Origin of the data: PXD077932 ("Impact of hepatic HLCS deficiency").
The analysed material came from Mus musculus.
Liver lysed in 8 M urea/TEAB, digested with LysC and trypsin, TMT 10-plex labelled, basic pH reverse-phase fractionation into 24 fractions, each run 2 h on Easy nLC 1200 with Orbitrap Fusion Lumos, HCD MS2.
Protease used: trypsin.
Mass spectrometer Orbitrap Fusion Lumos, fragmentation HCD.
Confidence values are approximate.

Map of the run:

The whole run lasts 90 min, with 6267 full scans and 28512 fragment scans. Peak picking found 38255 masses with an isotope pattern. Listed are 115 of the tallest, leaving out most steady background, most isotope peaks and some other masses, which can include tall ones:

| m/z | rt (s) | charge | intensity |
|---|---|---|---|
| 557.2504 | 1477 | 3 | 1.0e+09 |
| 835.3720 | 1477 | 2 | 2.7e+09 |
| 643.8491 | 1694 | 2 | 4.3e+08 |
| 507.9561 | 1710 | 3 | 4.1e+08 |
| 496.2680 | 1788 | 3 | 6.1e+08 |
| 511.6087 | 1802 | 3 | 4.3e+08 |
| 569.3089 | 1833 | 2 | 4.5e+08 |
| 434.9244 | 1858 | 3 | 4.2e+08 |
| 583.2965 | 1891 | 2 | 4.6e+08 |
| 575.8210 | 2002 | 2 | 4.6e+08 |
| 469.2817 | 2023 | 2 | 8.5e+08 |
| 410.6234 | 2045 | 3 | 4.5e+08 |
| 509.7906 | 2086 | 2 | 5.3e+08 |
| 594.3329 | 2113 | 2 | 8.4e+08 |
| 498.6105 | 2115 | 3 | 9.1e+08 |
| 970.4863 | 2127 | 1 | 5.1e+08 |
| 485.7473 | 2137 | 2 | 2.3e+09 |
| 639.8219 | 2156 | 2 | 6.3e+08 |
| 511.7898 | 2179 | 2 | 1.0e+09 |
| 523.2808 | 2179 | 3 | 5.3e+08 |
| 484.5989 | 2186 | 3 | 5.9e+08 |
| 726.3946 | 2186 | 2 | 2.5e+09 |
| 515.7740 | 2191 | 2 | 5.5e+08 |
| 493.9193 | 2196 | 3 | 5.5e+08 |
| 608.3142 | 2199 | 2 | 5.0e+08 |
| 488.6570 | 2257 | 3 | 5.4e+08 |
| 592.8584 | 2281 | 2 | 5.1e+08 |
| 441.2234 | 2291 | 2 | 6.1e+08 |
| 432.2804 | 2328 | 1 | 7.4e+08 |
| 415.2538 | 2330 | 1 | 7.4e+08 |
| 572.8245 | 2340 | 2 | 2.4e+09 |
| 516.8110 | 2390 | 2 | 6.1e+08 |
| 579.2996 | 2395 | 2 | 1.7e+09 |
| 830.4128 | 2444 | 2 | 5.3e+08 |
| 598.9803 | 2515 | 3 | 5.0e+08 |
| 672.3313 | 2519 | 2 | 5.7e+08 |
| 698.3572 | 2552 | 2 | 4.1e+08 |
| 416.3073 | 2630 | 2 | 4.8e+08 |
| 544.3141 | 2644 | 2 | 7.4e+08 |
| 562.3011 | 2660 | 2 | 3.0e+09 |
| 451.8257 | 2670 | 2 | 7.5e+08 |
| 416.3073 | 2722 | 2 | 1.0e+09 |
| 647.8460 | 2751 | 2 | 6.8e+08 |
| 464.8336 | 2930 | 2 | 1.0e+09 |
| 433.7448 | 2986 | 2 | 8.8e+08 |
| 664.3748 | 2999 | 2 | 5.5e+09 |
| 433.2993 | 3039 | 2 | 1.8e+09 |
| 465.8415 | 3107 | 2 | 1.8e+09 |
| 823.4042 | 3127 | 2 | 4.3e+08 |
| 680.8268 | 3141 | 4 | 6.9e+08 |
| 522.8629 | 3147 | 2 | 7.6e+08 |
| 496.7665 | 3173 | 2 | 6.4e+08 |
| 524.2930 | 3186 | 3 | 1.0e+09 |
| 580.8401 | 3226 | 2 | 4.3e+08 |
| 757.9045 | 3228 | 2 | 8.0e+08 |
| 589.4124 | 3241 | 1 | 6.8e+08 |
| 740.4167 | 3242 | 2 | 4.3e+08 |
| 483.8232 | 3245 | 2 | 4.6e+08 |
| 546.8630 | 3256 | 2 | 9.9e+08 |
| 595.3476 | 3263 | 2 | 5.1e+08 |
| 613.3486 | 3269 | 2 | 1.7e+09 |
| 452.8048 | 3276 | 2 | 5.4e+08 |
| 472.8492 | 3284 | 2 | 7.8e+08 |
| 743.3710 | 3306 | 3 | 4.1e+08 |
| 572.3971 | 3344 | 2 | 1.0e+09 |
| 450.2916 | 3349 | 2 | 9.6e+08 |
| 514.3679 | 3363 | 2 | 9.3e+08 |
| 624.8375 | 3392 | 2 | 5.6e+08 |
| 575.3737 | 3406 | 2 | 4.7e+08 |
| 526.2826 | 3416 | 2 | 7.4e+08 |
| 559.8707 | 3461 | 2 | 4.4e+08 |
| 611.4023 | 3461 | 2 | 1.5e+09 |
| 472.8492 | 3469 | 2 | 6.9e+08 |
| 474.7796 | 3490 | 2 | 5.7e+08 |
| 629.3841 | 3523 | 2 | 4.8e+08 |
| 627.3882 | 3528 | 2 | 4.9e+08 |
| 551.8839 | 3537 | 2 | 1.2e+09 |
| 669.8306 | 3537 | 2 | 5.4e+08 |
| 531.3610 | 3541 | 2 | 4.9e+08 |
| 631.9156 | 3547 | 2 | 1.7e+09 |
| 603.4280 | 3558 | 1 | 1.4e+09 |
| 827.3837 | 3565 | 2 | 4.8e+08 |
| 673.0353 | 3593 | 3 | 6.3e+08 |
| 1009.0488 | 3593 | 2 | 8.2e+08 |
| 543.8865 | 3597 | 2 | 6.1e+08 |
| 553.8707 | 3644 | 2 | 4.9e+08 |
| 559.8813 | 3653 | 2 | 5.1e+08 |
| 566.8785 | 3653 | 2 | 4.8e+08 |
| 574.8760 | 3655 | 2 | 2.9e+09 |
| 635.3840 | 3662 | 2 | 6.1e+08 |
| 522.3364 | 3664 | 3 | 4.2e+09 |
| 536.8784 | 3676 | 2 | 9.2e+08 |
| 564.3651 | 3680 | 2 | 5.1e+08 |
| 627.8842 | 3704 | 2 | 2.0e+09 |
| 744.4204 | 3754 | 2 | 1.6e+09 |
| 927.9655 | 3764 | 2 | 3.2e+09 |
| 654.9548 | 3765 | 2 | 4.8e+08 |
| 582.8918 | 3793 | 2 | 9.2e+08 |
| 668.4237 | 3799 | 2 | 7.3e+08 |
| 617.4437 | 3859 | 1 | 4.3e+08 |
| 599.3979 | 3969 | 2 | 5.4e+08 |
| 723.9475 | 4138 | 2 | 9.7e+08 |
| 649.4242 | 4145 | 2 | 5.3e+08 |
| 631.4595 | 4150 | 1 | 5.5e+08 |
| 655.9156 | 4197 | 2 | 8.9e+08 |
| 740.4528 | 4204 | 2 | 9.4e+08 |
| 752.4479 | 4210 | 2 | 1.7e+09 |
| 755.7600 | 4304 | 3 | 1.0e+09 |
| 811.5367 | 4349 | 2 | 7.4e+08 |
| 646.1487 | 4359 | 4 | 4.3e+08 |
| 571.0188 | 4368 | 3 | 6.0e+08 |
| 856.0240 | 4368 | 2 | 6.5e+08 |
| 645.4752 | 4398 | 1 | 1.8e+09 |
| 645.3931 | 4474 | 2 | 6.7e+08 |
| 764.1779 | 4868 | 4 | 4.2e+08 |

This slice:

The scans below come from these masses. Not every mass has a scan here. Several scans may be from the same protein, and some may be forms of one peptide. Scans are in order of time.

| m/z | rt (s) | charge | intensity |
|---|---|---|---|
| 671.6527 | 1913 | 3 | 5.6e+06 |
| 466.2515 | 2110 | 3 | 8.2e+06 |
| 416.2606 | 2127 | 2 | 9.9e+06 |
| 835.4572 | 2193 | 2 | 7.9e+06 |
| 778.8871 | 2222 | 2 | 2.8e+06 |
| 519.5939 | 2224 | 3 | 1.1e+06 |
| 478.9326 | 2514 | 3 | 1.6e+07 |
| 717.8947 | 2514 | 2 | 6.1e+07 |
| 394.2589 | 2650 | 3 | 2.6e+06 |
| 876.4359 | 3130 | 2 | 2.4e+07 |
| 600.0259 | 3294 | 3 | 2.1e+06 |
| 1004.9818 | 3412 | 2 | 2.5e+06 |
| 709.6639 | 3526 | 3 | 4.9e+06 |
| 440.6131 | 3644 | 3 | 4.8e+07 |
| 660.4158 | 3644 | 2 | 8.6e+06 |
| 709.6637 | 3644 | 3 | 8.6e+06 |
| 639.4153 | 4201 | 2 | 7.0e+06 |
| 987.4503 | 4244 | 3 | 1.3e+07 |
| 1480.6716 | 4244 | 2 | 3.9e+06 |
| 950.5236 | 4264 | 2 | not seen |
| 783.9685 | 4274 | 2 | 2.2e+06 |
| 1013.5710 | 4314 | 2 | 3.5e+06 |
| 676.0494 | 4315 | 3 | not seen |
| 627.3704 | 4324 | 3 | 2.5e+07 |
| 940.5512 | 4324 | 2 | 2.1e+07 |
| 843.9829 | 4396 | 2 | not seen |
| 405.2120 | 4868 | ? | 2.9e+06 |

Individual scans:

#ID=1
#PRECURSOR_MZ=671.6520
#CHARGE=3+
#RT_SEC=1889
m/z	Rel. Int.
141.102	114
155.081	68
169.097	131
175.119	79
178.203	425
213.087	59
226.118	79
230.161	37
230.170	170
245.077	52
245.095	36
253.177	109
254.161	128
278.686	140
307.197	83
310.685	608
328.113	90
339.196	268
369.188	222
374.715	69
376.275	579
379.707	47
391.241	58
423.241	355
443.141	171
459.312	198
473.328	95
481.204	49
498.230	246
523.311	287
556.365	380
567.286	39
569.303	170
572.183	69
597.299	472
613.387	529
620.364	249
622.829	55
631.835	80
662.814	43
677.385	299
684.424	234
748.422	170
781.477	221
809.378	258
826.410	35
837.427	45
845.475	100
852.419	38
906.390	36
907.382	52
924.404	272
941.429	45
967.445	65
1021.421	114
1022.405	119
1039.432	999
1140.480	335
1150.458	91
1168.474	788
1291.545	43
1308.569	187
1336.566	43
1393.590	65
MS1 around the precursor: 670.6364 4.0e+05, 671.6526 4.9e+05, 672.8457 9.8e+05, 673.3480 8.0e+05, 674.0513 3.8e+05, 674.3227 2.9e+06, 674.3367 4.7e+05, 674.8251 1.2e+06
Likeliest peptide: RPDEVPDDDEPAGPM(+15.99)K(+229.16), 0.99
Protein: Neuroplastin (Nptn, P97300)
Interpreted peaks: 141.102 -> internal PA-CO, 155.081 -> internal GP, 169.097 -> internal PA, 213.087 -> internal PD, 226.118 -> internal PAG, 230.170 -> whole tag, 245.077 -> internal DE, 245.095 -> internal PM(+15.99), 254.161 -> b2, 278.686 -> y3-CH4SO++, 307.197 -> y4-CH4SO++, 310.685 -> y3++, 328.113 -> internal PDD, 339.196 -> y4++, 369.188 -> b3, 374.715 -> y5++, 376.275 -> y1, 391.241 -> y6-CH4SO++, 423.241 -> y6++, 443.141 -> internal PDDD, 459.312 -> y2-CH4SO, 481.204 -> b4-NH3, 498.230 -> b4, 523.311 -> y2, 556.365 -> y3-CH4SO, 569.303 -> a5, 572.183 -> internal PDDDE, 597.299 -> b5, 613.387 -> y4-CH4SO, 620.364 -> y3, 677.385 -> y4, 684.424 -> y5-CH4SO, 748.422 -> y5, 781.477 -> y6-CH4SO, 809.378 -> b7, 845.475 -> y6, 906.390 -> b8-H2O, 907.382 -> b8-NH3, 924.404 -> b8, 1021.421 -> b9-H2O, 1022.405 -> b9-NH3, 1039.432 -> b9, 1140.480 -> a10, 1150.458 -> b10-H2O, 1168.474 -> b10, 1308.569 -> a12, 1336.566 -> b12, 1393.590 -> b13

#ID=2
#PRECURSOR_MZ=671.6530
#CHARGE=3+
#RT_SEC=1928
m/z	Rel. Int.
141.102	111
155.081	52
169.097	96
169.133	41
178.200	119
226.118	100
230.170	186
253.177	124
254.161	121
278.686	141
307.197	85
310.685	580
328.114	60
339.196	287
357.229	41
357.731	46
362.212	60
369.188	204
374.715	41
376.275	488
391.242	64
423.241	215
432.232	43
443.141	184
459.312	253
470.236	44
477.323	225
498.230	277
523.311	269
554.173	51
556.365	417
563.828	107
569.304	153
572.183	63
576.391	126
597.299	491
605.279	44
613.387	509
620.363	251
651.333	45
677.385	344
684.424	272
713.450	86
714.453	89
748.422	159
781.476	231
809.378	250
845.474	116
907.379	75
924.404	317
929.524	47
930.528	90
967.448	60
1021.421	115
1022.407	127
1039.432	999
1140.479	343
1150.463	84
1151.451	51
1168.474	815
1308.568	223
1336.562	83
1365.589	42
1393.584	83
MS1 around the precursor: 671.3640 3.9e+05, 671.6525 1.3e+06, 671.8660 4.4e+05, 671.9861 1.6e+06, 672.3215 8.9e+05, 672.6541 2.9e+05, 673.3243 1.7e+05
Same precursor as scan 1. Shared peaks include scan 1's y3, y3++, y4, y4++, y5, y5++, y6 and y6++.
Likeliest peptide: RPDEVPDDDEPAGPM(+15.99)K(+229.16), 0.99
Protein: Neuroplastin (Nptn, P97300)
Interpreted peaks: 141.102 -> internal PA-CO, 155.081 -> internal GP, 169.097 -> internal PA, 226.118 -> internal PAG, 230.170 -> whole tag, 254.161 -> b2, 278.686 -> y3-CH4SO++, 307.197 -> y4-CH4SO++, 310.685 -> y3++, 328.114 -> internal PDD, 339.196 -> y4++, 369.188 -> b3, 374.715 -> y5++, 376.275 -> y1, 391.242 -> y6-CH4SO++, 423.241 -> y6++, 443.141 -> internal PDDD, 459.312 -> y2-CH4SO, 470.236 -> a4, 498.230 -> b4, 523.311 -> y2, 556.365 -> y3-CH4SO, 569.304 -> a5, 572.183 -> internal PDDDE, 597.299 -> b5, 613.387 -> y4-CH4SO, 620.363 -> y3, 677.385 -> y4, 684.424 -> y5-CH4SO, 748.422 -> y5, 781.476 -> y6-CH4SO, 809.378 -> b7, 845.474 -> y6, 907.379 -> b8-NH3, 924.404 -> b8, 1021.421 -> b9-H2O, 1022.407 -> b9-NH3, 1039.432 -> b9, 1140.479 -> a10, 1150.463 -> b10-H2O, 1151.451 -> b10-NH3, 1168.474 -> b10, 1308.568 -> a12, 1336.562 -> b12, 1365.589 -> a13, 1393.584 -> b13

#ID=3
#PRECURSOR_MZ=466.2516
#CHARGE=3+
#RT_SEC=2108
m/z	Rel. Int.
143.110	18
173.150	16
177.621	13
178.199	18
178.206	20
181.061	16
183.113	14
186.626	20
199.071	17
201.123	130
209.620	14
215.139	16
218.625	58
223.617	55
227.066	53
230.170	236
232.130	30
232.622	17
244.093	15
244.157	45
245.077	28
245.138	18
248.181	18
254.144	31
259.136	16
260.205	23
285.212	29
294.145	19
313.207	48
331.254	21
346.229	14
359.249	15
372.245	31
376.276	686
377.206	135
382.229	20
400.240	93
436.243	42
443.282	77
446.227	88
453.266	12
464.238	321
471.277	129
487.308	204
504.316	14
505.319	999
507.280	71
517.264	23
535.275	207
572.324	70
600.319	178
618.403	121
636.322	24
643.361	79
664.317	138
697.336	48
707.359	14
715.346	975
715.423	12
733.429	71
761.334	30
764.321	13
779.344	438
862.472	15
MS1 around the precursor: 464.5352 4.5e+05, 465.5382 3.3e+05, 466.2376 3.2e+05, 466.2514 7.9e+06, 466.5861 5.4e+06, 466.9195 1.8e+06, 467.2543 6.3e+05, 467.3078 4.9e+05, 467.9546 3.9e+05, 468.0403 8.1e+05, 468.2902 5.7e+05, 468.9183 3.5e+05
Likeliest peptide: (+229.16)-M(+15.99)SAEDIEK(+229.16), 0.99
Protein: Malignant T-cell-amplified sequence 1 (Mcts1, Q9DB27)
Interpreted peaks: 227.066 -> internal ED-H2O, 230.170 -> whole tag, 244.157 -> y2-H2O++, 245.077 -> internal ED, 359.249 -> y1-NH3, 376.276 -> y1, 377.206 -> b1, 400.240 -> b2-CH4SO, 436.243 -> a2, 446.227 -> b2-H2O, 464.238 -> b2, 471.277 -> b3-CH4SO, 487.308 -> y2-H2O, 505.319 -> y2, 507.280 -> a3, 517.264 -> b3-H2O, 535.275 -> b3, 600.319 -> b4-CH4SO, 618.403 -> y3, 636.322 -> a4, 664.317 -> b4, 715.346 -> b5-CH4SO, 715.423 -> y4-H2O, 733.429 -> y4, 761.334 -> b5-H2O, 779.344 -> b5, 862.472 -> y5

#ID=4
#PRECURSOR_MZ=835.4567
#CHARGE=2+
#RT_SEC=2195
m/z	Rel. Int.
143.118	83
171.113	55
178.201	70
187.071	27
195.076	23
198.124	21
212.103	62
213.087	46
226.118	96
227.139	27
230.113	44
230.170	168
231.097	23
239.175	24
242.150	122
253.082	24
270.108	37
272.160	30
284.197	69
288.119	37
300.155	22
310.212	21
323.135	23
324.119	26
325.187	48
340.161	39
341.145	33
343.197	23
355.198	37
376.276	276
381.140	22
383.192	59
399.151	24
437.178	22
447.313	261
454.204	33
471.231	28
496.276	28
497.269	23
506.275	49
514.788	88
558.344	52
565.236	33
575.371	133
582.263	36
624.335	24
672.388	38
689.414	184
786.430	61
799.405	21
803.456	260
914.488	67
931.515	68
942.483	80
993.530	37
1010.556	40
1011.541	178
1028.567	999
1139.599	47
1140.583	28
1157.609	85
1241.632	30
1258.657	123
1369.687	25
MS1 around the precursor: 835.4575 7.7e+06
Likeliest peptide: GLLQTEPQNNQAK(+229.16), 0.99
Protein: Mitochondrial fission 1 protein (Fis1, Q9CQ92)
Interpreted peaks: 143.118 -> a2, 171.113 -> b2, 198.124 -> internal PQ-CO, 212.103 -> internal QT-H2O, 213.087 -> internal TE-H2O, 226.118 -> internal PQ, 230.113 -> internal QT, 230.170 -> whole tag, 231.097 -> internal TE, 242.150 -> internal LQ, 284.197 -> b3, 325.187 -> internal LQT-H2O, 340.161 -> internal PQN, 343.197 -> internal LQT, 376.276 -> y1, 447.313 -> y2, 454.204 -> internal PQNN, 496.276 -> b5-NH3, 506.275 -> y7-NH3++, 514.788 -> y7++, 558.344 -> y3-NH3, 575.371 -> y3, 582.263 -> internal PQNNQ, 624.335 -> b6-H2O, 672.388 -> y4-NH3, 689.414 -> y4, 786.430 -> y5-NH3, 803.456 -> y5, 914.488 -> y6-NH3, 931.515 -> y6, 1011.541 -> y7-NH3, 1028.567 -> y7, 1139.599 -> y8-H2O, 1140.583 -> y8-NH3, 1157.609 -> y8, 1241.632 -> y9-NH3, 1258.657 -> y9, 1369.687 -> y10-NH3

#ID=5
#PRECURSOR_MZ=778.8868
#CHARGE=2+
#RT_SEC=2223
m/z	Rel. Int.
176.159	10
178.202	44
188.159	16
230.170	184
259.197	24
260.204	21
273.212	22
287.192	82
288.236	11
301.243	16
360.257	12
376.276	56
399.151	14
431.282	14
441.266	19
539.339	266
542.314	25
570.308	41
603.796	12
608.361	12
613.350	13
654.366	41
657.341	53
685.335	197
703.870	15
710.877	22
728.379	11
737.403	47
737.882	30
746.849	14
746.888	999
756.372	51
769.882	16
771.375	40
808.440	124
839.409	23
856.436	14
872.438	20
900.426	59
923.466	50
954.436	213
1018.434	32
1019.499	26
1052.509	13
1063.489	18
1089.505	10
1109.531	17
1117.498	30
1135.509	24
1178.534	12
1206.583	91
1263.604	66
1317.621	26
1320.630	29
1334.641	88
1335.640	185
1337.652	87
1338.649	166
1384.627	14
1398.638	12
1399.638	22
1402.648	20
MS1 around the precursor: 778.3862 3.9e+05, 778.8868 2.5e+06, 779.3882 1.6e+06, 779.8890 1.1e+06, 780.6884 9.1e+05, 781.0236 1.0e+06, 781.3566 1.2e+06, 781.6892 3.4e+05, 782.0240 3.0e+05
Likeliest peptide: (+229.16)-GPGEDAM(+15.99)DYK(+229.16), 0.99
Protein: RAC-beta serine/threonine-protein kinase (Akt2, Q60823)
Interpreted peaks: 230.170 -> whole tag, 259.197 -> a1, 287.192 -> b1, 376.276 -> y1, 399.151 -> internal PGED, 441.266 -> b3, 539.339 -> y2, 542.314 -> a4, 570.308 -> b4, 654.366 -> y3, 657.341 -> a5, 685.335 -> b5, 728.379 -> a6, 737.403 -> y4-CH4SO, 746.888 -> p-CH4SO++, 756.372 -> b6, 769.882 -> p-H2O++, 808.440 -> y5-CH4SO, 839.409 -> b7-CH4SO, 872.438 -> y5, 923.466 -> y6-CH4SO, 954.436 -> b8-CH4SO, 1018.434 -> b8, 1052.509 -> y7-CH4SO, 1109.531 -> y8-CH4SO, 1117.498 -> b9-CH4SO, 1206.583 -> y9-CH4SO

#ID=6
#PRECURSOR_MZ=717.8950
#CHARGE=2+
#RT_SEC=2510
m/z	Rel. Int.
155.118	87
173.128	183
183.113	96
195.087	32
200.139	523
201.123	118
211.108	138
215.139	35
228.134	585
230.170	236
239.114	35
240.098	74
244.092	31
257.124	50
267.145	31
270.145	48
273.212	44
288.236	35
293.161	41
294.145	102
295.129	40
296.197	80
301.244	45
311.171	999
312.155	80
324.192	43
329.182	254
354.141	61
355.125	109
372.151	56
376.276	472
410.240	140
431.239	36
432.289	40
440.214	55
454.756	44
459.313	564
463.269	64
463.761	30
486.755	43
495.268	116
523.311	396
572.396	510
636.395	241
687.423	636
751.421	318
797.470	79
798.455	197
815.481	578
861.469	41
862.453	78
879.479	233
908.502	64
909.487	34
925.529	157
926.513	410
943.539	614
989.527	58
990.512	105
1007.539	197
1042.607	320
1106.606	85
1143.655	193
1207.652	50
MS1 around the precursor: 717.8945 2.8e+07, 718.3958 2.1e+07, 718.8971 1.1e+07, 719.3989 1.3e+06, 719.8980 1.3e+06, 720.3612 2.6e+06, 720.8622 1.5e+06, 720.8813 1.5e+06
Likeliest peptide: NLTVQQDIM(+15.99)K(+229.16), 0.99
Protein: Hydroxyacylglutathione hydrolase, mitochondrial (Hagh, Q99KB8)
Interpreted peaks: 173.128 -> internal TV-CO, 183.113 -> internal TV-H2O, 200.139 -> a2, 201.123 -> internal TV, 211.108 -> b2-NH3, 215.139 -> internal LT, 228.134 -> b2, 230.170 -> whole tag, 244.092 -> internal QD, 257.124 -> internal QQ, 311.171 -> b3-H2O, 312.155 -> b3-NH3, 329.182 -> b3, 372.151 -> internal QQD, 376.276 -> y1, 410.240 -> b4-H2O, 431.239 -> y5-H2O++, 459.313 -> y2-CH4SO, 495.268 -> y6-H2O++, 523.311 -> y2, 572.396 -> y3-CH4SO, 636.395 -> y3, 687.423 -> y4-CH4SO, 751.421 -> y4, 815.481 -> y5-CH4SO, 861.469 -> y5-H2O, 862.453 -> y5-NH3, 879.479 -> y5, 943.539 -> y6-CH4SO, 989.527 -> y6-H2O, 990.512 -> y6-NH3, 1007.539 -> y6, 1042.607 -> y7-CH4SO, 1106.606 -> y7, 1143.655 -> y8-CH4SO, 1207.652 -> y8

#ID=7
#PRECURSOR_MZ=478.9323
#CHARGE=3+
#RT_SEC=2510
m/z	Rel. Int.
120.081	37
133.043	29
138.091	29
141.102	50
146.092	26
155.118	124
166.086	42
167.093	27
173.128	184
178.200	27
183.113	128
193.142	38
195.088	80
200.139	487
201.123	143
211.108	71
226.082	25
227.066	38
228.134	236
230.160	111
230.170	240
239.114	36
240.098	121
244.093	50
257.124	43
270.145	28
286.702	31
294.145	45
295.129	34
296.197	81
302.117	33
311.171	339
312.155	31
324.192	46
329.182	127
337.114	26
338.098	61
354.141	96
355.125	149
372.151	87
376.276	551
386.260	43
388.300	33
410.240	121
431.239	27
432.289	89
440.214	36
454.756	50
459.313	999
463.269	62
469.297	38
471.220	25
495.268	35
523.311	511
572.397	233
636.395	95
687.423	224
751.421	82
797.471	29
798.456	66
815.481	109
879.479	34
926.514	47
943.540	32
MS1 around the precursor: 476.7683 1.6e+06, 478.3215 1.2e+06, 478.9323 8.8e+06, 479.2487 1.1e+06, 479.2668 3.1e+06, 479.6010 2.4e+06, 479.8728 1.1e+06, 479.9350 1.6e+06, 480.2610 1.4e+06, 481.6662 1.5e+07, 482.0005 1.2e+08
Same neutral mass as scan 6, in a different charge state and at about the same time. Shared peaks include that scan's b2, b3, y1, y2, y3, y4 and y5.
Likeliest peptide: NLTVQQDIM(+15.99)K(+229.16), 0.99
Protein: Hydroxyacylglutathione hydrolase, mitochondrial (Hagh, Q99KB8)
Interpreted peaks: 200.139 -> a2, 211.108 -> b2-NH3, 228.134 -> b2, 230.170 -> whole tag, 311.171 -> b3-H2O, 312.155 -> b3-NH3, 329.182 -> b3, 372.151 -> internal QQD, 376.276 -> y1, 410.240 -> b4-H2O, 431.239 -> y5-H2O++, 459.313 -> y2-CH4SO, 471.220 -> internal VQQD, 495.268 -> y6-H2O++, 523.311 -> y2, 572.397 -> y3-CH4SO, 636.395 -> y3, 687.423 -> y4-CH4SO, 751.421 -> y4, 815.481 -> y5-CH4SO, 879.479 -> y5, 943.540 -> y6-CH4SO

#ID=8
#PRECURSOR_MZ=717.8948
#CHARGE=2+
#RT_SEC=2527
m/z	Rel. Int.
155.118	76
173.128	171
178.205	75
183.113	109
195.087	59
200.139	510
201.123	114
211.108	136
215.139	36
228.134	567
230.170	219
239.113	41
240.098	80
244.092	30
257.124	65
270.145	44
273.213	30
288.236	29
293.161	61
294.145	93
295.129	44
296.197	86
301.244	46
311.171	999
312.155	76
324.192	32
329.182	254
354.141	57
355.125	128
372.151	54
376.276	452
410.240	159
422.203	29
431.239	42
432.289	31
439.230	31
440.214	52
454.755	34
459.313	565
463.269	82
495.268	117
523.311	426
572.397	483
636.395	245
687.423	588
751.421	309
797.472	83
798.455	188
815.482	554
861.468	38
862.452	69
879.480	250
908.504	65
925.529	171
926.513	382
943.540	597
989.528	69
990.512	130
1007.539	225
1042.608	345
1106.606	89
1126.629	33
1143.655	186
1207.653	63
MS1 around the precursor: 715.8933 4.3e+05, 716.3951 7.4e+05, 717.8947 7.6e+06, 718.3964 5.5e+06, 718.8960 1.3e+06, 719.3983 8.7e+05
Same neutral mass as scan 7, in a different charge state and at about the same time. The peaks in common include scan 7's b2, b3, y1, y2, y3, y4 and y5.
Likeliest peptide: NLTVQQDIM(+15.99)K(+229.16), 0.99
Protein: Hydroxyacylglutathione hydrolase, mitochondrial (Hagh, Q99KB8)
Interpreted peaks: 173.128 -> internal TV-CO, 183.113 -> internal TV-H2O, 200.139 -> a2, 201.123 -> internal TV, 211.108 -> b2-NH3, 215.139 -> internal LT, 228.134 -> b2, 230.170 -> whole tag, 244.092 -> internal QD, 257.124 -> internal QQ, 311.171 -> b3-H2O, 312.155 -> b3-NH3, 329.182 -> b3, 372.151 -> internal QQD, 376.276 -> y1, 410.240 -> b4-H2O, 431.239 -> y5-H2O++, 459.313 -> y2-CH4SO, 495.268 -> y6-H2O++, 523.311 -> y2, 572.397 -> y3-CH4SO, 636.395 -> y3, 687.423 -> y4-CH4SO, 751.421 -> y4, 815.482 -> y5-CH4SO, 861.468 -> y5-H2O, 862.452 -> y5-NH3, 879.480 -> y5, 943.540 -> y6-CH4SO, 989.528 -> y6-H2O, 990.512 -> y6-NH3, 1007.539 -> y6, 1042.608 -> y7-CH4SO, 1106.606 -> y7, 1143.655 -> y8-CH4SO, 1207.653 -> y8

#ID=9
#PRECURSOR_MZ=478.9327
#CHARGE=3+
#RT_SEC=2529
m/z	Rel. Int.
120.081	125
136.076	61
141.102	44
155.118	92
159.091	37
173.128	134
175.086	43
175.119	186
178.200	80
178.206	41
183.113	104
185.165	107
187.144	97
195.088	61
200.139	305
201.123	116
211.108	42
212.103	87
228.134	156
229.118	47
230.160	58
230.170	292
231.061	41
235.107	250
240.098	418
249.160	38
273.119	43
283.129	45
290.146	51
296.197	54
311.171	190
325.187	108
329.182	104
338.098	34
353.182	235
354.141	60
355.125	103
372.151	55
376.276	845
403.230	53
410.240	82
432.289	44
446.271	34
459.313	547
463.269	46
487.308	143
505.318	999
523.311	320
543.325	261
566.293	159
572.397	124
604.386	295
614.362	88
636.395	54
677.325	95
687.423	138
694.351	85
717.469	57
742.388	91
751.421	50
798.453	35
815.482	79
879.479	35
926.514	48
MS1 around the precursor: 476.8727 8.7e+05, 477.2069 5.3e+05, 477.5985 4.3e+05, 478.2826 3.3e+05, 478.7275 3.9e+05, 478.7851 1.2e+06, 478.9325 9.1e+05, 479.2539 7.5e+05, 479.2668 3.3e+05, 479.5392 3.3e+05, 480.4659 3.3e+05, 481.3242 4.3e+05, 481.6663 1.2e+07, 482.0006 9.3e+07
The same neutral mass as scan 6, at another charge and at about the same time. Recurring here: that scan's b2, b3, y1, y2, y3, y4 and y5.
Likeliest peptide: NLTVQQDIM(+15.99)K(+229.16), 0.99
Protein: Hydroxyacylglutathione hydrolase, mitochondrial (Hagh, Q99KB8)
Interpreted peaks: 200.139 -> a2, 211.108 -> b2-NH3, 228.134 -> b2, 230.170 -> whole tag, 311.171 -> b3-H2O, 329.182 -> b3, 372.151 -> internal QQD, 376.276 -> y1, 410.240 -> b4-H2O, 459.313 -> y2-CH4SO, 523.311 -> y2, 572.397 -> y3-CH4SO, 636.395 -> y3, 687.423 -> y4-CH4SO, 751.421 -> y4, 815.482 -> y5-CH4SO, 879.479 -> y5

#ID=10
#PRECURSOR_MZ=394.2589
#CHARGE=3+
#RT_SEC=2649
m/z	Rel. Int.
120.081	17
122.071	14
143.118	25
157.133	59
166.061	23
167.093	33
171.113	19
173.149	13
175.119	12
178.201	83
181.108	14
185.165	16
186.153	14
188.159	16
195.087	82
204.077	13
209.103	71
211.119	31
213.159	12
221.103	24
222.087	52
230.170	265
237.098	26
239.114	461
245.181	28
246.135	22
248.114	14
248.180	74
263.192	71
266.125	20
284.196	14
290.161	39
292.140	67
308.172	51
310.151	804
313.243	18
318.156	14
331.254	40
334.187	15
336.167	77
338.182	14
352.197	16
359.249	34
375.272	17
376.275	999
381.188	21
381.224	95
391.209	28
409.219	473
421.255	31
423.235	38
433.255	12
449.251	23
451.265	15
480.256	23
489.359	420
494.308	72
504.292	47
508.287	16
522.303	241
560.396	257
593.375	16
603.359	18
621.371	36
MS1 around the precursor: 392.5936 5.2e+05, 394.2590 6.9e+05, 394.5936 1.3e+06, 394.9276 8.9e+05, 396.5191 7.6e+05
Likeliest peptide: THAVLVALK(+229.16), 0.99
Protein: Proteasome subunit alpha type-1 (Psma1, Q9R1P4)
Interpreted peaks: 143.118 -> internal AV-CO, 171.113 -> internal AV, 181.108 -> internal HA-CO, 185.165 -> internal VL-CO, 209.103 -> internal HA, 211.119 -> a2, 213.159 -> internal VL, 221.103 -> b2-H2O, 230.170 -> whole tag, 239.114 -> b2, 245.181 -> y2++, 284.196 -> internal AVL, 292.140 -> b3-H2O, 308.172 -> internal HAV, 310.151 -> b3, 359.249 -> y1-NH3, 376.275 -> y1, 381.224 -> a4, 391.209 -> b4-H2O, 409.219 -> b4, 421.255 -> internal HAVL, 489.359 -> y2, 494.308 -> a5, 504.292 -> b5-H2O, 522.303 -> b5, 560.396 -> y3, 593.375 -> a6, 603.359 -> b6-H2O, 621.371 -> b6

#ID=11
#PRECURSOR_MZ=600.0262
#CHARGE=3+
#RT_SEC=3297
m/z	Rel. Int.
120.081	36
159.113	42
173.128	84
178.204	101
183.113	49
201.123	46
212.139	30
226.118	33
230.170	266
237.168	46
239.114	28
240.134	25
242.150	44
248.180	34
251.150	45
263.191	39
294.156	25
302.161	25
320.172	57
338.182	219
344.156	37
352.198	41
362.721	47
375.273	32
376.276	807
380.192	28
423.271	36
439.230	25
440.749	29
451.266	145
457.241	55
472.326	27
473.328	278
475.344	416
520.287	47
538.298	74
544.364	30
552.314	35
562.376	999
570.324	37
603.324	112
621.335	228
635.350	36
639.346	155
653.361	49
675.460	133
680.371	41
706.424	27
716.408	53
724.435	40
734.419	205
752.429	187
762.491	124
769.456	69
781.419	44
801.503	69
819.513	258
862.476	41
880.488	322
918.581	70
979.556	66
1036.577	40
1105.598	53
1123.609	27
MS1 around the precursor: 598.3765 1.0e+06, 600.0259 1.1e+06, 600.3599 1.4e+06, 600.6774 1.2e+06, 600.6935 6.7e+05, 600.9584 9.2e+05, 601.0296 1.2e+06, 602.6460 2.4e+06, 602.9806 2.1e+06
Likeliest peptide: VTHLSTLQVGSLSVK(+229.16), 0.99
Protein: Hydroxyacylglutathione hydrolase, mitochondrial (Hagh, Q99KB8)
Interpreted peaks: 173.128 -> a2, 183.113 -> b2-H2O, 201.123 -> b2, 230.170 -> whole tag, 239.114 -> internal TH, 242.150 -> internal LQ, 251.150 -> internal HL, 338.182 -> b3, 352.198 -> internal THL, 376.276 -> y1, 423.271 -> a4, 439.230 -> internal THLS, 440.749 -> b8++, 451.266 -> b4, 475.344 -> y2, 520.287 -> b5-H2O, 538.298 -> b5, 544.364 -> y3-H2O, 562.376 -> y3, 621.335 -> b6-H2O, 639.346 -> b6, 653.361 -> b13-H2O++, 675.460 -> y4, 724.435 -> a7, 734.419 -> b7-H2O, 752.429 -> b7, 762.491 -> y5, 801.503 -> y6-H2O, 819.513 -> y6, 862.476 -> b8-H2O, 880.488 -> b8, 918.581 -> y7, 979.556 -> b9, 1036.577 -> b10, 1105.598 -> b11-H2O, 1123.609 -> b11

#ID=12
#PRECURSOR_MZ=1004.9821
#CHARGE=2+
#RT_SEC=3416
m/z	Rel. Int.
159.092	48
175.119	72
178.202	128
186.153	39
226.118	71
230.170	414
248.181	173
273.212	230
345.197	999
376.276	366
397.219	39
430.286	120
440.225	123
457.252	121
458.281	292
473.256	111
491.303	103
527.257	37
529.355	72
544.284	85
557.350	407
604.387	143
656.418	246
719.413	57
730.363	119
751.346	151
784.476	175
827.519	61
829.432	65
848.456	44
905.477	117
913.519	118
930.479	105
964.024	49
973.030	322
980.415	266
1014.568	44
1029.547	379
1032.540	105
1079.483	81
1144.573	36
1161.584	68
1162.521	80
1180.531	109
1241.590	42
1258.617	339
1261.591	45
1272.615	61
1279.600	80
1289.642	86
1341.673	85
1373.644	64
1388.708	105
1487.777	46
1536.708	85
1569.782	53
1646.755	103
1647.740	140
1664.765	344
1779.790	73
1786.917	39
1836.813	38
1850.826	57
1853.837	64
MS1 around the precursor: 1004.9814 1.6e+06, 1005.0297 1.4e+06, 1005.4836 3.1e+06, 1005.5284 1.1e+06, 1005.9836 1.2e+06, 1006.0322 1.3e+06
Likeliest peptide: (+229.16)-N(+0.98)QYDNDVTVWSPQGR, 0.99
Protein: Proteasome subunit alpha type-1 (Psma1, Q9R1P4)
Interpreted peaks: 159.092 -> Imm-W, 175.119 -> y1, 226.118 -> internal PQ, 230.170 -> whole tag, 345.197 -> b1, 440.225 -> y4-NH3, 457.252 -> y4, 473.256 -> b2, 527.257 -> y5-NH3, 544.284 -> y5, 730.363 -> y6, 751.346 -> b4, 829.432 -> y7, 930.479 -> y8, 980.415 -> b6, 1029.547 -> y9, 1079.483 -> b7, 1144.573 -> y10, 1162.521 -> b8-H2O, 1180.531 -> b8, 1241.590 -> y11-NH3, 1258.617 -> y11, 1261.591 -> b9-H2O, 1279.600 -> b9, 1373.644 -> y12, 1536.708 -> y13, 1646.755 -> y14-H2O, 1647.740 -> y14-NH3, 1664.765 -> y14

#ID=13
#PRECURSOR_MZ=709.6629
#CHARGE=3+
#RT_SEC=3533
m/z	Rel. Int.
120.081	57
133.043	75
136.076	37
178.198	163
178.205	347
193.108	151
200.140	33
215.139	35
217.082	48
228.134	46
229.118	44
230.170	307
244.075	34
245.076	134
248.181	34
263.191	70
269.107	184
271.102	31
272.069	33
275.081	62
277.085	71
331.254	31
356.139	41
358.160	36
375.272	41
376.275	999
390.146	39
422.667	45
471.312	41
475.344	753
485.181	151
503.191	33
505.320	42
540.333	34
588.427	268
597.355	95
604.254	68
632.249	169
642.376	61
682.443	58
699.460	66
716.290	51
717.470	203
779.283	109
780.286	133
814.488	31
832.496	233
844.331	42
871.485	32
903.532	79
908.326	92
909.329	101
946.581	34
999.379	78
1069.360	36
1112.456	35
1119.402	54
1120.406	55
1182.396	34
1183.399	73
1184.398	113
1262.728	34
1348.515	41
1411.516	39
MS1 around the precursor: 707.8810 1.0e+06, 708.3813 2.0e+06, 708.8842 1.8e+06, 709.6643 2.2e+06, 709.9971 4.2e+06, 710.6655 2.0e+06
Likeliest peptide: HMSEFM(+15.99)EC(+57.02)NLDELVK(+229.16), 0.99
Protein: Proteasome subunit alpha type-1 (Psma1, Q9R1P4)
Interpreted peaks: 120.081 -> Imm-F, 133.043 -> Imm-C(cam), 200.140 -> internal NL-CO, 217.082 -> internal SE, 228.134 -> internal NL, 229.118 -> internal LD, 230.170 -> whole tag, 245.076 -> internal DE, 269.107 -> b2, 275.081 -> internal C(+57.02)N, 277.085 -> internal M(+15.99)E, 356.139 -> b3, 358.160 -> internal LDE, 376.275 -> y1, 390.146 -> b6++, 475.344 -> y2, 485.181 -> b4, 503.191 -> internal C(+57.02)NLD, 588.427 -> y3, 604.254 -> a5, 632.249 -> b5, 699.460 -> y4-H2O, 717.470 -> y4, 779.283 -> b6, 814.488 -> y5-H2O, 832.496 -> y5, 844.331 -> b7-CH4SO, 908.326 -> b7, 909.329 -> b7 isotope, 1182.396 -> b9

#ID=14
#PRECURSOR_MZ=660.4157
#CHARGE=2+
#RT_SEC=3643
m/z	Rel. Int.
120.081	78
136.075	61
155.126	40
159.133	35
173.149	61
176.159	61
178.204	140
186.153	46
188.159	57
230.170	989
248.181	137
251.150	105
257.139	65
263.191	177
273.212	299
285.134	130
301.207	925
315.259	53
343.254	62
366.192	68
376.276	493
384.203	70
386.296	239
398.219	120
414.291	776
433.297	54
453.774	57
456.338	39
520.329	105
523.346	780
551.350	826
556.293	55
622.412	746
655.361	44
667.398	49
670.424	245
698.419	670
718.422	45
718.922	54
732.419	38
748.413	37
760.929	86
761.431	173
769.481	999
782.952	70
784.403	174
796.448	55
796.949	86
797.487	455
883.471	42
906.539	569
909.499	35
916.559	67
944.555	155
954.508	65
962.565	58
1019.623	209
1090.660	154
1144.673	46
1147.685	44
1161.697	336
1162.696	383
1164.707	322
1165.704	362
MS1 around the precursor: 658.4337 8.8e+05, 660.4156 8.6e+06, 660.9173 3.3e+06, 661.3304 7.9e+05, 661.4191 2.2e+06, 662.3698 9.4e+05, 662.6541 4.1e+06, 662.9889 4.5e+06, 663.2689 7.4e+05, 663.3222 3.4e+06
Likeliest peptide: (+229.16)-ALHFVFK(+229.16), 0.99
Protein: Glyoxalase domain-containing protein 4 (Glod4, Q9CPV4)
Interpreted peaks: 120.081 -> Imm-F, 230.170 -> whole tag, 251.150 -> internal LH, 257.139 -> internal HF-CO, 273.212 -> a1, 285.134 -> internal HF, 301.207 -> b1, 376.276 -> y1, 384.203 -> internal HFV, 386.296 -> a2, 398.219 -> internal LHF, 414.291 -> b2, 453.774 -> y5++, 523.346 -> y2, 551.350 -> b3, 622.412 -> y3, 670.424 -> a4, 698.419 -> b4, 769.481 -> y4, 797.487 -> b5, 906.539 -> y5, 916.559 -> a6, 944.555 -> b6, 1019.623 -> y6

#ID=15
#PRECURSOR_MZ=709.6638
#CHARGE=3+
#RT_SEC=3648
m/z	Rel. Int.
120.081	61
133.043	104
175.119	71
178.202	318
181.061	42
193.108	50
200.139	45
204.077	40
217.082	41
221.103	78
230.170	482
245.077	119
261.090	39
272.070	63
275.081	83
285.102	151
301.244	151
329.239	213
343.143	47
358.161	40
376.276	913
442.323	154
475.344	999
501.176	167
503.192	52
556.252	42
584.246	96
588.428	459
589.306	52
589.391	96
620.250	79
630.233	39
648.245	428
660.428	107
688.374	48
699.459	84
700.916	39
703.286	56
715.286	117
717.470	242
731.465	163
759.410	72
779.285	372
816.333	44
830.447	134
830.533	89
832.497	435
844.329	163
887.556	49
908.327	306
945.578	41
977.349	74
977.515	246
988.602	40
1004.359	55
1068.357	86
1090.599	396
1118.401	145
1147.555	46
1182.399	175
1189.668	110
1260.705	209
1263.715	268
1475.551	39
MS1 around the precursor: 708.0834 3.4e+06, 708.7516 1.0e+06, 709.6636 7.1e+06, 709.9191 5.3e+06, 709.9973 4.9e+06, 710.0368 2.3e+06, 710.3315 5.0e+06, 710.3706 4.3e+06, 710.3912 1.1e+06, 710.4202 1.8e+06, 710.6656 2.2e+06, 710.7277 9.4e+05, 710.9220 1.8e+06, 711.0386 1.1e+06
The same precursor as scan 13, but 2 min later. A modification may sit on another residue here, which would move the fragments between the two sites. Shared peaks include scan 13's b6, b7, b9, y1, y2, y3, y4 and y5.
Likeliest peptide: HM(+15.99)SEFMEC(+57.02)NLDELVK(+229.16), 0.95
Protein: Proteasome subunit alpha type-1 (Psma1, Q9R1P4)
Interpreted peaks: 120.081 -> Imm-F, 133.043 -> Imm-C(cam), 217.082 -> internal SE, 221.103 -> b2-CH4SO, 230.170 -> whole tag, 245.077 -> internal DE, 261.090 -> internal ME, 275.081 -> internal C(+57.02)N, 285.102 -> b2, 358.161 -> internal LDE, 376.276 -> y1, 475.344 -> y2, 501.176 -> b4, 503.192 -> internal C(+57.02)NLD, 584.246 -> b5-CH4SO, 588.428 -> y3, 620.250 -> a5, 630.233 -> b5-H2O, 648.245 -> b5, 699.459 -> y4-H2O, 715.286 -> b6-CH4SO, 717.470 -> y4, 779.285 -> b6, 832.497 -> y5, 844.329 -> b7-CH4SO, 908.327 -> b7, 945.578 -> y6, 1004.359 -> b8-CH4SO, 1068.357 -> b8, 1118.401 -> b9-CH4SO, 1182.399 -> b9, 1475.551 -> b12-CH4SO

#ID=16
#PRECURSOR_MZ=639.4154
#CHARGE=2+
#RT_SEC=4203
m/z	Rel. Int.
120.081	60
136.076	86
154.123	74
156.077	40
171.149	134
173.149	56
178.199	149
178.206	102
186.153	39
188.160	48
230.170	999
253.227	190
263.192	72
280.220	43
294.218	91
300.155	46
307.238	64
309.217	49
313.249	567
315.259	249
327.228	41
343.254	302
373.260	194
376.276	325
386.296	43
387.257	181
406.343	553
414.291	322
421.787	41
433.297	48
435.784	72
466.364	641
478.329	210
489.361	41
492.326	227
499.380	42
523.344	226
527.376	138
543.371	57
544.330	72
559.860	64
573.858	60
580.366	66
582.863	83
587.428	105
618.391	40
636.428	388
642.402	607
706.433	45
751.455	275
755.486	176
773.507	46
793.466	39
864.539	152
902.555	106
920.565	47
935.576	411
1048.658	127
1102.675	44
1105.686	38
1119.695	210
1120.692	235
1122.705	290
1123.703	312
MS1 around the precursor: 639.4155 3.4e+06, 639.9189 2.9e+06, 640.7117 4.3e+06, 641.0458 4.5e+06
Likeliest peptide: (+229.16)-IAIDLFK(+229.16), 0.99
Protein: Heparin cofactor 2 (Serpind1, P49182)
Interpreted peaks: 120.081 -> Imm-F, 230.170 -> whole tag, 300.155 -> internal AID, 315.259 -> a1, 343.254 -> b1, 376.276 -> y1, 386.296 -> a2, 414.291 -> b2, 499.380 -> a3, 523.344 -> y2, 527.376 -> b3, 636.428 -> y3, 642.402 -> b4, 751.455 -> y4, 755.486 -> b5, 864.539 -> y5, 902.555 -> b6, 935.576 -> y6

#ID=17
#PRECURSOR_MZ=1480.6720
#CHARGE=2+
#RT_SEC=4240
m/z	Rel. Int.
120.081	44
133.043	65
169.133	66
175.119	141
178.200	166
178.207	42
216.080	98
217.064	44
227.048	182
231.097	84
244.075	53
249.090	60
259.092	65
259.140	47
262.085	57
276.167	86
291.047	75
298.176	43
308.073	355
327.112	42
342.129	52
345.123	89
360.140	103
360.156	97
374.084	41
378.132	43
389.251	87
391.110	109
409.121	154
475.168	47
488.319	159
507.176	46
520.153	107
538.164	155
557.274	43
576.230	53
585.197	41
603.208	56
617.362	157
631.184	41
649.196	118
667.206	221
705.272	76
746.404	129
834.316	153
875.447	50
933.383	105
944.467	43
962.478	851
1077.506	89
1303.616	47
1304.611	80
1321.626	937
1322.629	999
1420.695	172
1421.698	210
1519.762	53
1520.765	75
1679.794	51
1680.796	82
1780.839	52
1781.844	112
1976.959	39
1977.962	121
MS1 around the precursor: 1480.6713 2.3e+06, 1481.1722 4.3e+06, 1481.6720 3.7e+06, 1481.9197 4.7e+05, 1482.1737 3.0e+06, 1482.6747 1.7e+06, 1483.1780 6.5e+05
Likeliest peptide: C(+57.02)M(+15.99)TEEIFGPVTC(+57.02)VVPFDSEEEVITR, 0.99
Protein: 2-aminomuconic semialdehyde dehydrogenase (Aldh8a1, Q8BH00)
Interpreted peaks: 120.081 -> Imm-F, 133.043 -> a1, 175.119 -> y1, 231.097 -> internal TE, 244.075 -> b2-CH4SO, 249.090 -> internal M(+15.99)T, 259.092 -> internal EE, 259.140 -> y2-NH3, 262.085 -> internal TC(+57.02), 276.167 -> y2, 298.176 -> internal PVT, 308.073 -> b2, 342.129 -> internal TEE-H2O, 345.123 -> b3-CH4SO, 360.140 -> internal TEE, 360.156 -> internal PFD, 378.132 -> internal M(+15.99)TE, 389.251 -> y3, 391.110 -> b3-H2O, 409.121 -> b3, 475.168 -> internal SEEE, 488.319 -> y4, 507.176 -> internal M(+15.99)TEE, 520.153 -> b4-H2O, 538.164 -> b4, 557.274 -> internal PVTC(+57.02)V, 576.230 -> internal PFDSE, 603.208 -> b5-CH4SO, 617.362 -> y5, 649.196 -> b5-H2O, 667.206 -> b5, 705.272 -> internal PFDSEE, 746.404 -> y6, 875.447 -> y7, 944.467 -> y8-H2O, 962.478 -> y8, 1077.506 -> y9, 1303.616 -> y11-H2O, 1304.611 -> y11-NH3, 1321.626 -> y11, 1322.629 -> y11 isotope, 1420.695 -> y12, 1421.698 -> y12 isotope, 1519.762 -> y13, 1520.765 -> y13 isotope, 1679.794 -> y14, 1680.796 -> y14 isotope, 1780.839 -> y15, 1976.959 -> y17

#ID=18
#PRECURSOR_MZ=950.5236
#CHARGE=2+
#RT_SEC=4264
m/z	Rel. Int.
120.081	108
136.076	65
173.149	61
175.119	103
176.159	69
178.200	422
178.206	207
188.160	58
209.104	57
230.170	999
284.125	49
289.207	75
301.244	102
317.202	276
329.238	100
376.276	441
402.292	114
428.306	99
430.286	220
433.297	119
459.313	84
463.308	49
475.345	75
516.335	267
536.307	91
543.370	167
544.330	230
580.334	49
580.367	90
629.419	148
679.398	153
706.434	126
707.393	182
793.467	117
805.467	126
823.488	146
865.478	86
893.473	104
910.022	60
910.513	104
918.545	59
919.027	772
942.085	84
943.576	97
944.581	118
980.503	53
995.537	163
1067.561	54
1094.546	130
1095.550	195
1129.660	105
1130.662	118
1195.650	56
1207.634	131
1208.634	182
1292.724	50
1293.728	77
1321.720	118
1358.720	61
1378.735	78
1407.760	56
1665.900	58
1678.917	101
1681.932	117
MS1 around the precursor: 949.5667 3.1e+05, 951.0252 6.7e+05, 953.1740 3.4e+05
Likeliest peptide: (+229.16)-SLNYWSNLLGM(+15.99)K(+229.16), 0.99
Protein: Glyoxalase domain-containing protein 4 (Glod4, Q9CPV4)
Interpreted peaks: 136.076 -> Imm-Y, 230.170 -> whole tag, 289.207 -> a1, 317.202 -> b1, 376.276 -> y1, 402.292 -> a2, 430.286 -> b2, 459.313 -> y2-CH4SO, 516.335 -> a3, 544.330 -> b3, 580.334 -> y3, 629.419 -> y4-CH4SO, 679.398 -> a4, 707.393 -> b4, 865.478 -> a5, 893.473 -> b5, 943.576 -> y7-CH4SO, 980.503 -> b6, 1094.546 -> b7, 1129.660 -> y8-CH4SO, 1130.662 -> y8-CH4SO isotope, 1207.634 -> b8, 1208.634 -> b8 isotope, 1292.724 -> y9-CH4SO, 1293.728 -> y9-CH4SO isotope

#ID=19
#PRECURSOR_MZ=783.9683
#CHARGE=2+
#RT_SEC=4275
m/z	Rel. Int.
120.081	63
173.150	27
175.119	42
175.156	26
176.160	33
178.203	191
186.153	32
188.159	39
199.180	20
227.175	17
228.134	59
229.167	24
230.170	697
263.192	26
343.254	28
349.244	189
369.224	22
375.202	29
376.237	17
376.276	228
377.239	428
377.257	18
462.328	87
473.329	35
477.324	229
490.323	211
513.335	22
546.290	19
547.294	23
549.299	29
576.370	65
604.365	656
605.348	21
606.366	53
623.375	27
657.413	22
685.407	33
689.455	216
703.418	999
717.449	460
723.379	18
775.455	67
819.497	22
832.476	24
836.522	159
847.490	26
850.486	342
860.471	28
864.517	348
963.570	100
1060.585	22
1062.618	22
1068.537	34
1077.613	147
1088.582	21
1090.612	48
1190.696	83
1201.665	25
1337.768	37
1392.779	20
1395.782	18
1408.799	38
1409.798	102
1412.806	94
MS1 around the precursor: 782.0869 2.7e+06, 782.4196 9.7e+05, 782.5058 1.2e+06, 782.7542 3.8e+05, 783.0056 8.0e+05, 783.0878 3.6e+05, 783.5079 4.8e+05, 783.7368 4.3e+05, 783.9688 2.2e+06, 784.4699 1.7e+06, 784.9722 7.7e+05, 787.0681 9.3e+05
Likeliest peptide: (+229.16)-FINLFPETK(+229.16), 0.99
Protein: AP-2 complex subunit alpha-1 (Ap2a1, P17426)
Interpreted peaks: 120.081 -> Imm-F, 228.134 -> internal IN, 230.170 -> whole tag, 349.244 -> a1, 375.202 -> internal NLF, 376.276 -> y1, 377.239 -> b1, 462.328 -> a2, 477.324 -> y2, 490.323 -> b2, 576.370 -> a3, 604.365 -> b3, 606.366 -> y3, 685.407 -> y4-H2O, 689.455 -> a4, 703.418 -> y4, 717.449 -> b4, 775.455 -> p-NH3++, 832.476 -> y5-H2O, 836.522 -> a5, 847.490 -> b5-NH3, 850.486 -> y5, 864.517 -> b5, 963.570 -> y6, 1060.585 -> y7-NH3, 1062.618 -> a7, 1077.613 -> y7, 1090.612 -> b7, 1190.696 -> y8

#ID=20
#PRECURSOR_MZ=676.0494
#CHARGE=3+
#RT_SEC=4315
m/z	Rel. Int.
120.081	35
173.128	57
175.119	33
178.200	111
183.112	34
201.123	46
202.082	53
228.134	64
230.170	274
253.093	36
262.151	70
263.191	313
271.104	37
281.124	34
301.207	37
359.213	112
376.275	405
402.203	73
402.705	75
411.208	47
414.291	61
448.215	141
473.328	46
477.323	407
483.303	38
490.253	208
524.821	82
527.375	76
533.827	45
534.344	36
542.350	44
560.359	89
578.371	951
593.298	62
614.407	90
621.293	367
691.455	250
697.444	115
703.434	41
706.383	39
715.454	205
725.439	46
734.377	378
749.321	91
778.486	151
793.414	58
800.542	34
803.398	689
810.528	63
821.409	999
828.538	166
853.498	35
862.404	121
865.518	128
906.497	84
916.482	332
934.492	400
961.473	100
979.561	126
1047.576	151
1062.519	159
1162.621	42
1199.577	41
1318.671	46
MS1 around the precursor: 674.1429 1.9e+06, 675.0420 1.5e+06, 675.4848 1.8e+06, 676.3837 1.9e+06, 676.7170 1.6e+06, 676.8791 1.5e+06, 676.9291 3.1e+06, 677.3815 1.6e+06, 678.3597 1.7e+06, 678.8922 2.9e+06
Likeliest peptide: (+229.16)-EMMLSIINSSITTK(+229.16), 0.99
Protein: T-complex protein 1 subunit gamma (Cct3, P80318)
Interpreted peaks: 173.128 -> internal LS-CO, 183.112 -> internal LS-H2O, 201.123 -> internal LS, 202.082 -> internal NS, 228.134 -> internal IN, 230.170 -> whole tag, 359.213 -> b1, 376.275 -> y1, 477.323 -> y2, 490.253 -> b2, 560.359 -> y3-H2O, 578.371 -> y3, 593.298 -> a3, 621.293 -> b3, 691.455 -> y4, 706.383 -> a4, 734.377 -> b4, 778.486 -> y5, 793.414 -> a5, 803.398 -> b5-H2O, 821.409 -> b5, 865.518 -> y6, 906.497 -> a6, 916.482 -> b6-H2O, 934.492 -> b6, 979.561 -> y7, 1047.576 -> b7

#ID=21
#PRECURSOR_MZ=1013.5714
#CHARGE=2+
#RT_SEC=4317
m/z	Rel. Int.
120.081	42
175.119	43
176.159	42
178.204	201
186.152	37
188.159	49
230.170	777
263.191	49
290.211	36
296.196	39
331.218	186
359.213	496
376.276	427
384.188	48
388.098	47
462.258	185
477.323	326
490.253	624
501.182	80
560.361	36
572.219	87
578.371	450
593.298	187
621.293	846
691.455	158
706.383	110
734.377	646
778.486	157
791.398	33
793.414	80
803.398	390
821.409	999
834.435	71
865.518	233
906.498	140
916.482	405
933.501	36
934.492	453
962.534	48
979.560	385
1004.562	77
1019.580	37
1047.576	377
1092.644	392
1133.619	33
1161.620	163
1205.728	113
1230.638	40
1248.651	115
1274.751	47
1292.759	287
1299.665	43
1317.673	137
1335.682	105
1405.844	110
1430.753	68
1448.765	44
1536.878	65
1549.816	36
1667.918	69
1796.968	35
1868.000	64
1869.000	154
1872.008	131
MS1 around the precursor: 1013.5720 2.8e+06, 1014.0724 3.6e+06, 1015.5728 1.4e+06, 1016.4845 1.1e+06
Same neutral mass as scan 20, in a different charge state and at about the same time. The peaks in common include that scan's b7, y1, y2, y3, y4, y5, y6 and y7.
Likeliest peptide: (+229.16)-EMMLSIINSSITTK(+229.16), 0.99
Protein: T-complex protein 1 subunit gamma (Cct3, P80318)
Interpreted peaks: 230.170 -> whole tag, 331.218 -> a1, 359.213 -> b1, 376.276 -> y1, 462.258 -> a2, 477.323 -> y2, 490.253 -> b2, 560.361 -> y3-H2O, 578.371 -> y3, 593.298 -> a3, 621.293 -> b3, 691.455 -> y4, 706.383 -> a4, 734.377 -> b4, 778.486 -> y5, 793.414 -> a5, 803.398 -> b5-H2O, 821.409 -> b5, 865.518 -> y6, 906.498 -> a6, 916.482 -> b6-H2O, 934.492 -> b6, 962.534 -> y7-NH3, 979.560 -> y7, 1004.562 -> p-H2O++, 1019.580 -> a7, 1047.576 -> b7, 1092.644 -> y8, 1133.619 -> a8, 1161.620 -> b8, 1205.728 -> y9, 1230.638 -> b9-H2O, 1248.651 -> b9, 1274.751 -> y10-H2O, 1292.759 -> y10, 1317.673 -> b10-H2O, 1335.682 -> b10, 1405.844 -> y11, 1430.753 -> b11-H2O, 1448.765 -> b11, 1536.878 -> y12, 1549.816 -> b12, 1667.918 -> y13

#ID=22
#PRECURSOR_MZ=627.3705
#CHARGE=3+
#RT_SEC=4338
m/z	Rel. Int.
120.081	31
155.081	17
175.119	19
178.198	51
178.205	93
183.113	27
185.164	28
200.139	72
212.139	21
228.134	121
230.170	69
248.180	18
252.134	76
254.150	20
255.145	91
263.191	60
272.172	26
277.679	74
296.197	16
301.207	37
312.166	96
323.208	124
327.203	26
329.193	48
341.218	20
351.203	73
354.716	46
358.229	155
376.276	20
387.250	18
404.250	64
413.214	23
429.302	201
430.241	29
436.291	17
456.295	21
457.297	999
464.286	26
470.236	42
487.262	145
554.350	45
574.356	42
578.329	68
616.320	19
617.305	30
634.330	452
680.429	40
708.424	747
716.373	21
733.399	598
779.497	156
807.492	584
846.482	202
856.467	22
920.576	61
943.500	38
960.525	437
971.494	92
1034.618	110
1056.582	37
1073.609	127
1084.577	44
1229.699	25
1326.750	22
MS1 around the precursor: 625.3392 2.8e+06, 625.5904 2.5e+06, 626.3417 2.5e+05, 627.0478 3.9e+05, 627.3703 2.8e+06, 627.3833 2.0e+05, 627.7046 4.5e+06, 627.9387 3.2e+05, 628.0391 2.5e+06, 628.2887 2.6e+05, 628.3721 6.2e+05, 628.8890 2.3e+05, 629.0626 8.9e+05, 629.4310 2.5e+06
Likeliest peptide: (+229.16)-AGVPPGVINIVFGTGPR, 0.99
Protein: 2-aminomuconic semialdehyde dehydrogenase (Aldh8a1, Q8BH00)
Interpreted peaks: 120.081 -> Imm-F, 155.081 -> internal PG, 175.119 -> y1, 200.139 -> internal IN-CO, 228.134 -> internal IN, 230.170 -> whole tag, 252.134 -> internal PPG, 254.150 -> internal GVP, 255.145 -> y2-NH3, 272.172 -> y2, 301.207 -> b1, 312.166 -> y3-NH3, 327.203 -> internal VIN, 329.193 -> y3, 341.218 -> internal INI, 351.203 -> internal GVPP, 358.229 -> b2, 413.214 -> y4-NH3, 429.302 -> a3, 430.241 -> y4, 457.297 -> b3, 464.286 -> internal PPGVI, 470.236 -> y5-NH3, 487.262 -> y5, 554.350 -> b4, 578.329 -> y11-NH3++, 616.320 -> y6-H2O, 617.305 -> y6-NH3, 634.330 -> y6, 680.429 -> a6, 708.424 -> b6, 716.373 -> y7-NH3, 733.399 -> y7, 779.497 -> a7, 807.492 -> b7, 846.482 -> y8, 920.576 -> b8, 943.500 -> y9-NH3, 960.525 -> y9, 1034.618 -> b9, 1056.582 -> y10-NH3, 1073.609 -> y10, 1229.699 -> y12, 1326.750 -> y13

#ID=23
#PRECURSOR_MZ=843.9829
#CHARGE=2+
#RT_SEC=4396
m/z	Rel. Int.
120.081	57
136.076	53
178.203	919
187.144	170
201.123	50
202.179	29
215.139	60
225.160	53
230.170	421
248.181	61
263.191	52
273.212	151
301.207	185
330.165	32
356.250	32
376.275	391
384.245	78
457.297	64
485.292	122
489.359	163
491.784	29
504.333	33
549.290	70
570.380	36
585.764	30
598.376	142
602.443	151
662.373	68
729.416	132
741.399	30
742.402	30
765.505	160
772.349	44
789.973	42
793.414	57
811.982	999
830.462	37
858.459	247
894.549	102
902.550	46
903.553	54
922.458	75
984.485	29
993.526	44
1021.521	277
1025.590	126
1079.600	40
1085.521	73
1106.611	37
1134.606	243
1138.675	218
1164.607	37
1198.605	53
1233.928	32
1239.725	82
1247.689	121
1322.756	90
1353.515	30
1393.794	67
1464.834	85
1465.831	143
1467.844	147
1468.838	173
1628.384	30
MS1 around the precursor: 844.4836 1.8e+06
Likeliest peptide: (+229.16)-AM(+15.99)TLMEYLIK(+229.16), 0.99
Protein: Epsin-1 (Epn1, Q80VP1)
Interpreted peaks: 136.076 -> Imm-Y, 230.170 -> whole tag, 273.212 -> a1, 301.207 -> b1, 376.275 -> y1, 384.245 -> b2-CH4SO, 485.292 -> b3-CH4SO, 489.359 -> y2, 549.290 -> b3, 598.376 -> b4-CH4SO, 602.443 -> y3, 662.373 -> b4, 729.416 -> b5-CH4SO, 765.505 -> y4, 793.414 -> b5, 811.982 -> p-CH4SO++, 858.459 -> b6-CH4SO, 894.549 -> y5, 922.458 -> b6, 1021.521 -> b7-CH4SO, 1025.590 -> y6, 1085.521 -> b7, 1134.606 -> b8-CH4SO, 1138.675 -> y7, 1198.605 -> b8, 1239.725 -> y8, 1247.689 -> b9-CH4SO, 1322.756 -> y9-CH4SO

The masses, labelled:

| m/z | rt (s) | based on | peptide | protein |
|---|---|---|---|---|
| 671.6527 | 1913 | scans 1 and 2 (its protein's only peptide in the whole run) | RPDEVPDDDEPAGPM(+15.99)K(+229.16) | Nptn (rests on one peptide) |
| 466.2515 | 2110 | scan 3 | (+229.16)-M(+15.99)SAEDIEK(+229.16) | Mcts1 |
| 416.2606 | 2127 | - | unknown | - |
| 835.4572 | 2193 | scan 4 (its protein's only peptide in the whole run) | GLLQTEPQNNQAK(+229.16) | Fis1 (rests on one peptide) |
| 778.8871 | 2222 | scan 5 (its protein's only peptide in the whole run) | (+229.16)-GPGEDAM(+15.99)DYK(+229.16) | Akt2 (rests on one peptide) |
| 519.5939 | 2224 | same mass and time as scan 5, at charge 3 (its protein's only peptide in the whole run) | (+229.16)-GPGEDAM(+15.99)DYK(+229.16) | Akt2 (rests on one peptide) |
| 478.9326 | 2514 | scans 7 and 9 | NLTVQQDIM(+15.99)K(+229.16) | Hagh |
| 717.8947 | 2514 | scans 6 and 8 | NLTVQQDIM(+15.99)K(+229.16) | Hagh |
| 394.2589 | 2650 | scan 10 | THAVLVALK(+229.16) | Psma1 |
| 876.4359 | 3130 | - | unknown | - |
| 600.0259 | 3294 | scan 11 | VTHLSTLQVGSLSVK(+229.16) | Hagh |
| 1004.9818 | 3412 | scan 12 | (+229.16)-N(+0.98)QYDNDVTVWSPQGR | Psma1 |
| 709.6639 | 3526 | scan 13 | HMSEFM(+15.99)EC(+57.02)NLDELVK(+229.16) | Psma1 |
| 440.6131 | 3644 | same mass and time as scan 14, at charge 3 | (+229.16)-ALHFVFK(+229.16) | Glod4 |
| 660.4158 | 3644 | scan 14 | (+229.16)-ALHFVFK(+229.16) | Glod4 |
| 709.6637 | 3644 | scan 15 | HM(+15.99)SEFMEC(+57.02)NLDELVK(+229.16) | Psma1 |
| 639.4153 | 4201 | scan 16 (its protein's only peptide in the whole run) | (+229.16)-IAIDLFK(+229.16) | Serpind1 (rests on one peptide) |
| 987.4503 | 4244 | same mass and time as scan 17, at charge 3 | C(+57.02)M(+15.99)TEEIFGPVTC(+57.02)VVPFDSEEEVITR | Aldh8a1 |
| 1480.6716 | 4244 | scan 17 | C(+57.02)M(+15.99)TEEIFGPVTC(+57.02)VVPFDSEEEVITR | Aldh8a1 |
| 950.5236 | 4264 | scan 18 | (+229.16)-SLNYWSNLLGM(+15.99)K(+229.16) | Glod4 |
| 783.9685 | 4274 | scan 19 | (+229.16)-FINLFPETK(+229.16) | Ap2a1 |
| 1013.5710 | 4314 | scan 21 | (+229.16)-EMMLSIINSSITTK(+229.16) | Cct3 |
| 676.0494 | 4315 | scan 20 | (+229.16)-EMMLSIINSSITTK(+229.16) | Cct3 |
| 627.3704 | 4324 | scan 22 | (+229.16)-AGVPPGVINIVFGTGPR | Aldh8a1 |
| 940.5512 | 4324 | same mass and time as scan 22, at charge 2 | (+229.16)-AGVPPGVINIVFGTGPR | Aldh8a1 |
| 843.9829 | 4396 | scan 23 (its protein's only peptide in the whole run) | (+229.16)-AM(+15.99)TLMEYLIK(+229.16) | Epn1 (rests on one peptide) |
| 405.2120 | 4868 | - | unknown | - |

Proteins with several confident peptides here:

- Scans 6, 7, 8, 9 and 11: 2 peptides of Hydroxyacylglutathione hydrolase, mitochondrial (Hagh, Q99KB8). These scans cover residues 42-51 and 138-152 of its 309 residues.
- Scans 10, 12, 13 and 15: 3 peptides of Proteasome subunit alpha type-1 (Psma1, Q9R1P4). These scans cover residues 4-18, 42-50 and 175-189 of its 263 residues.
- Scans 14 and 18: 2 peptides of Glyoxalase domain-containing protein 4 (Glod4, Q9CPV4). These scans cover residues 6-12 and 151-162 of its 298 residues.
- Scans 17 and 22: 2 peptides of 2-aminomuconic semialdehyde dehydrogenase (Aldh8a1, Q8BH00). These scans cover residues 197-213 and 387-411 of its 487 residues.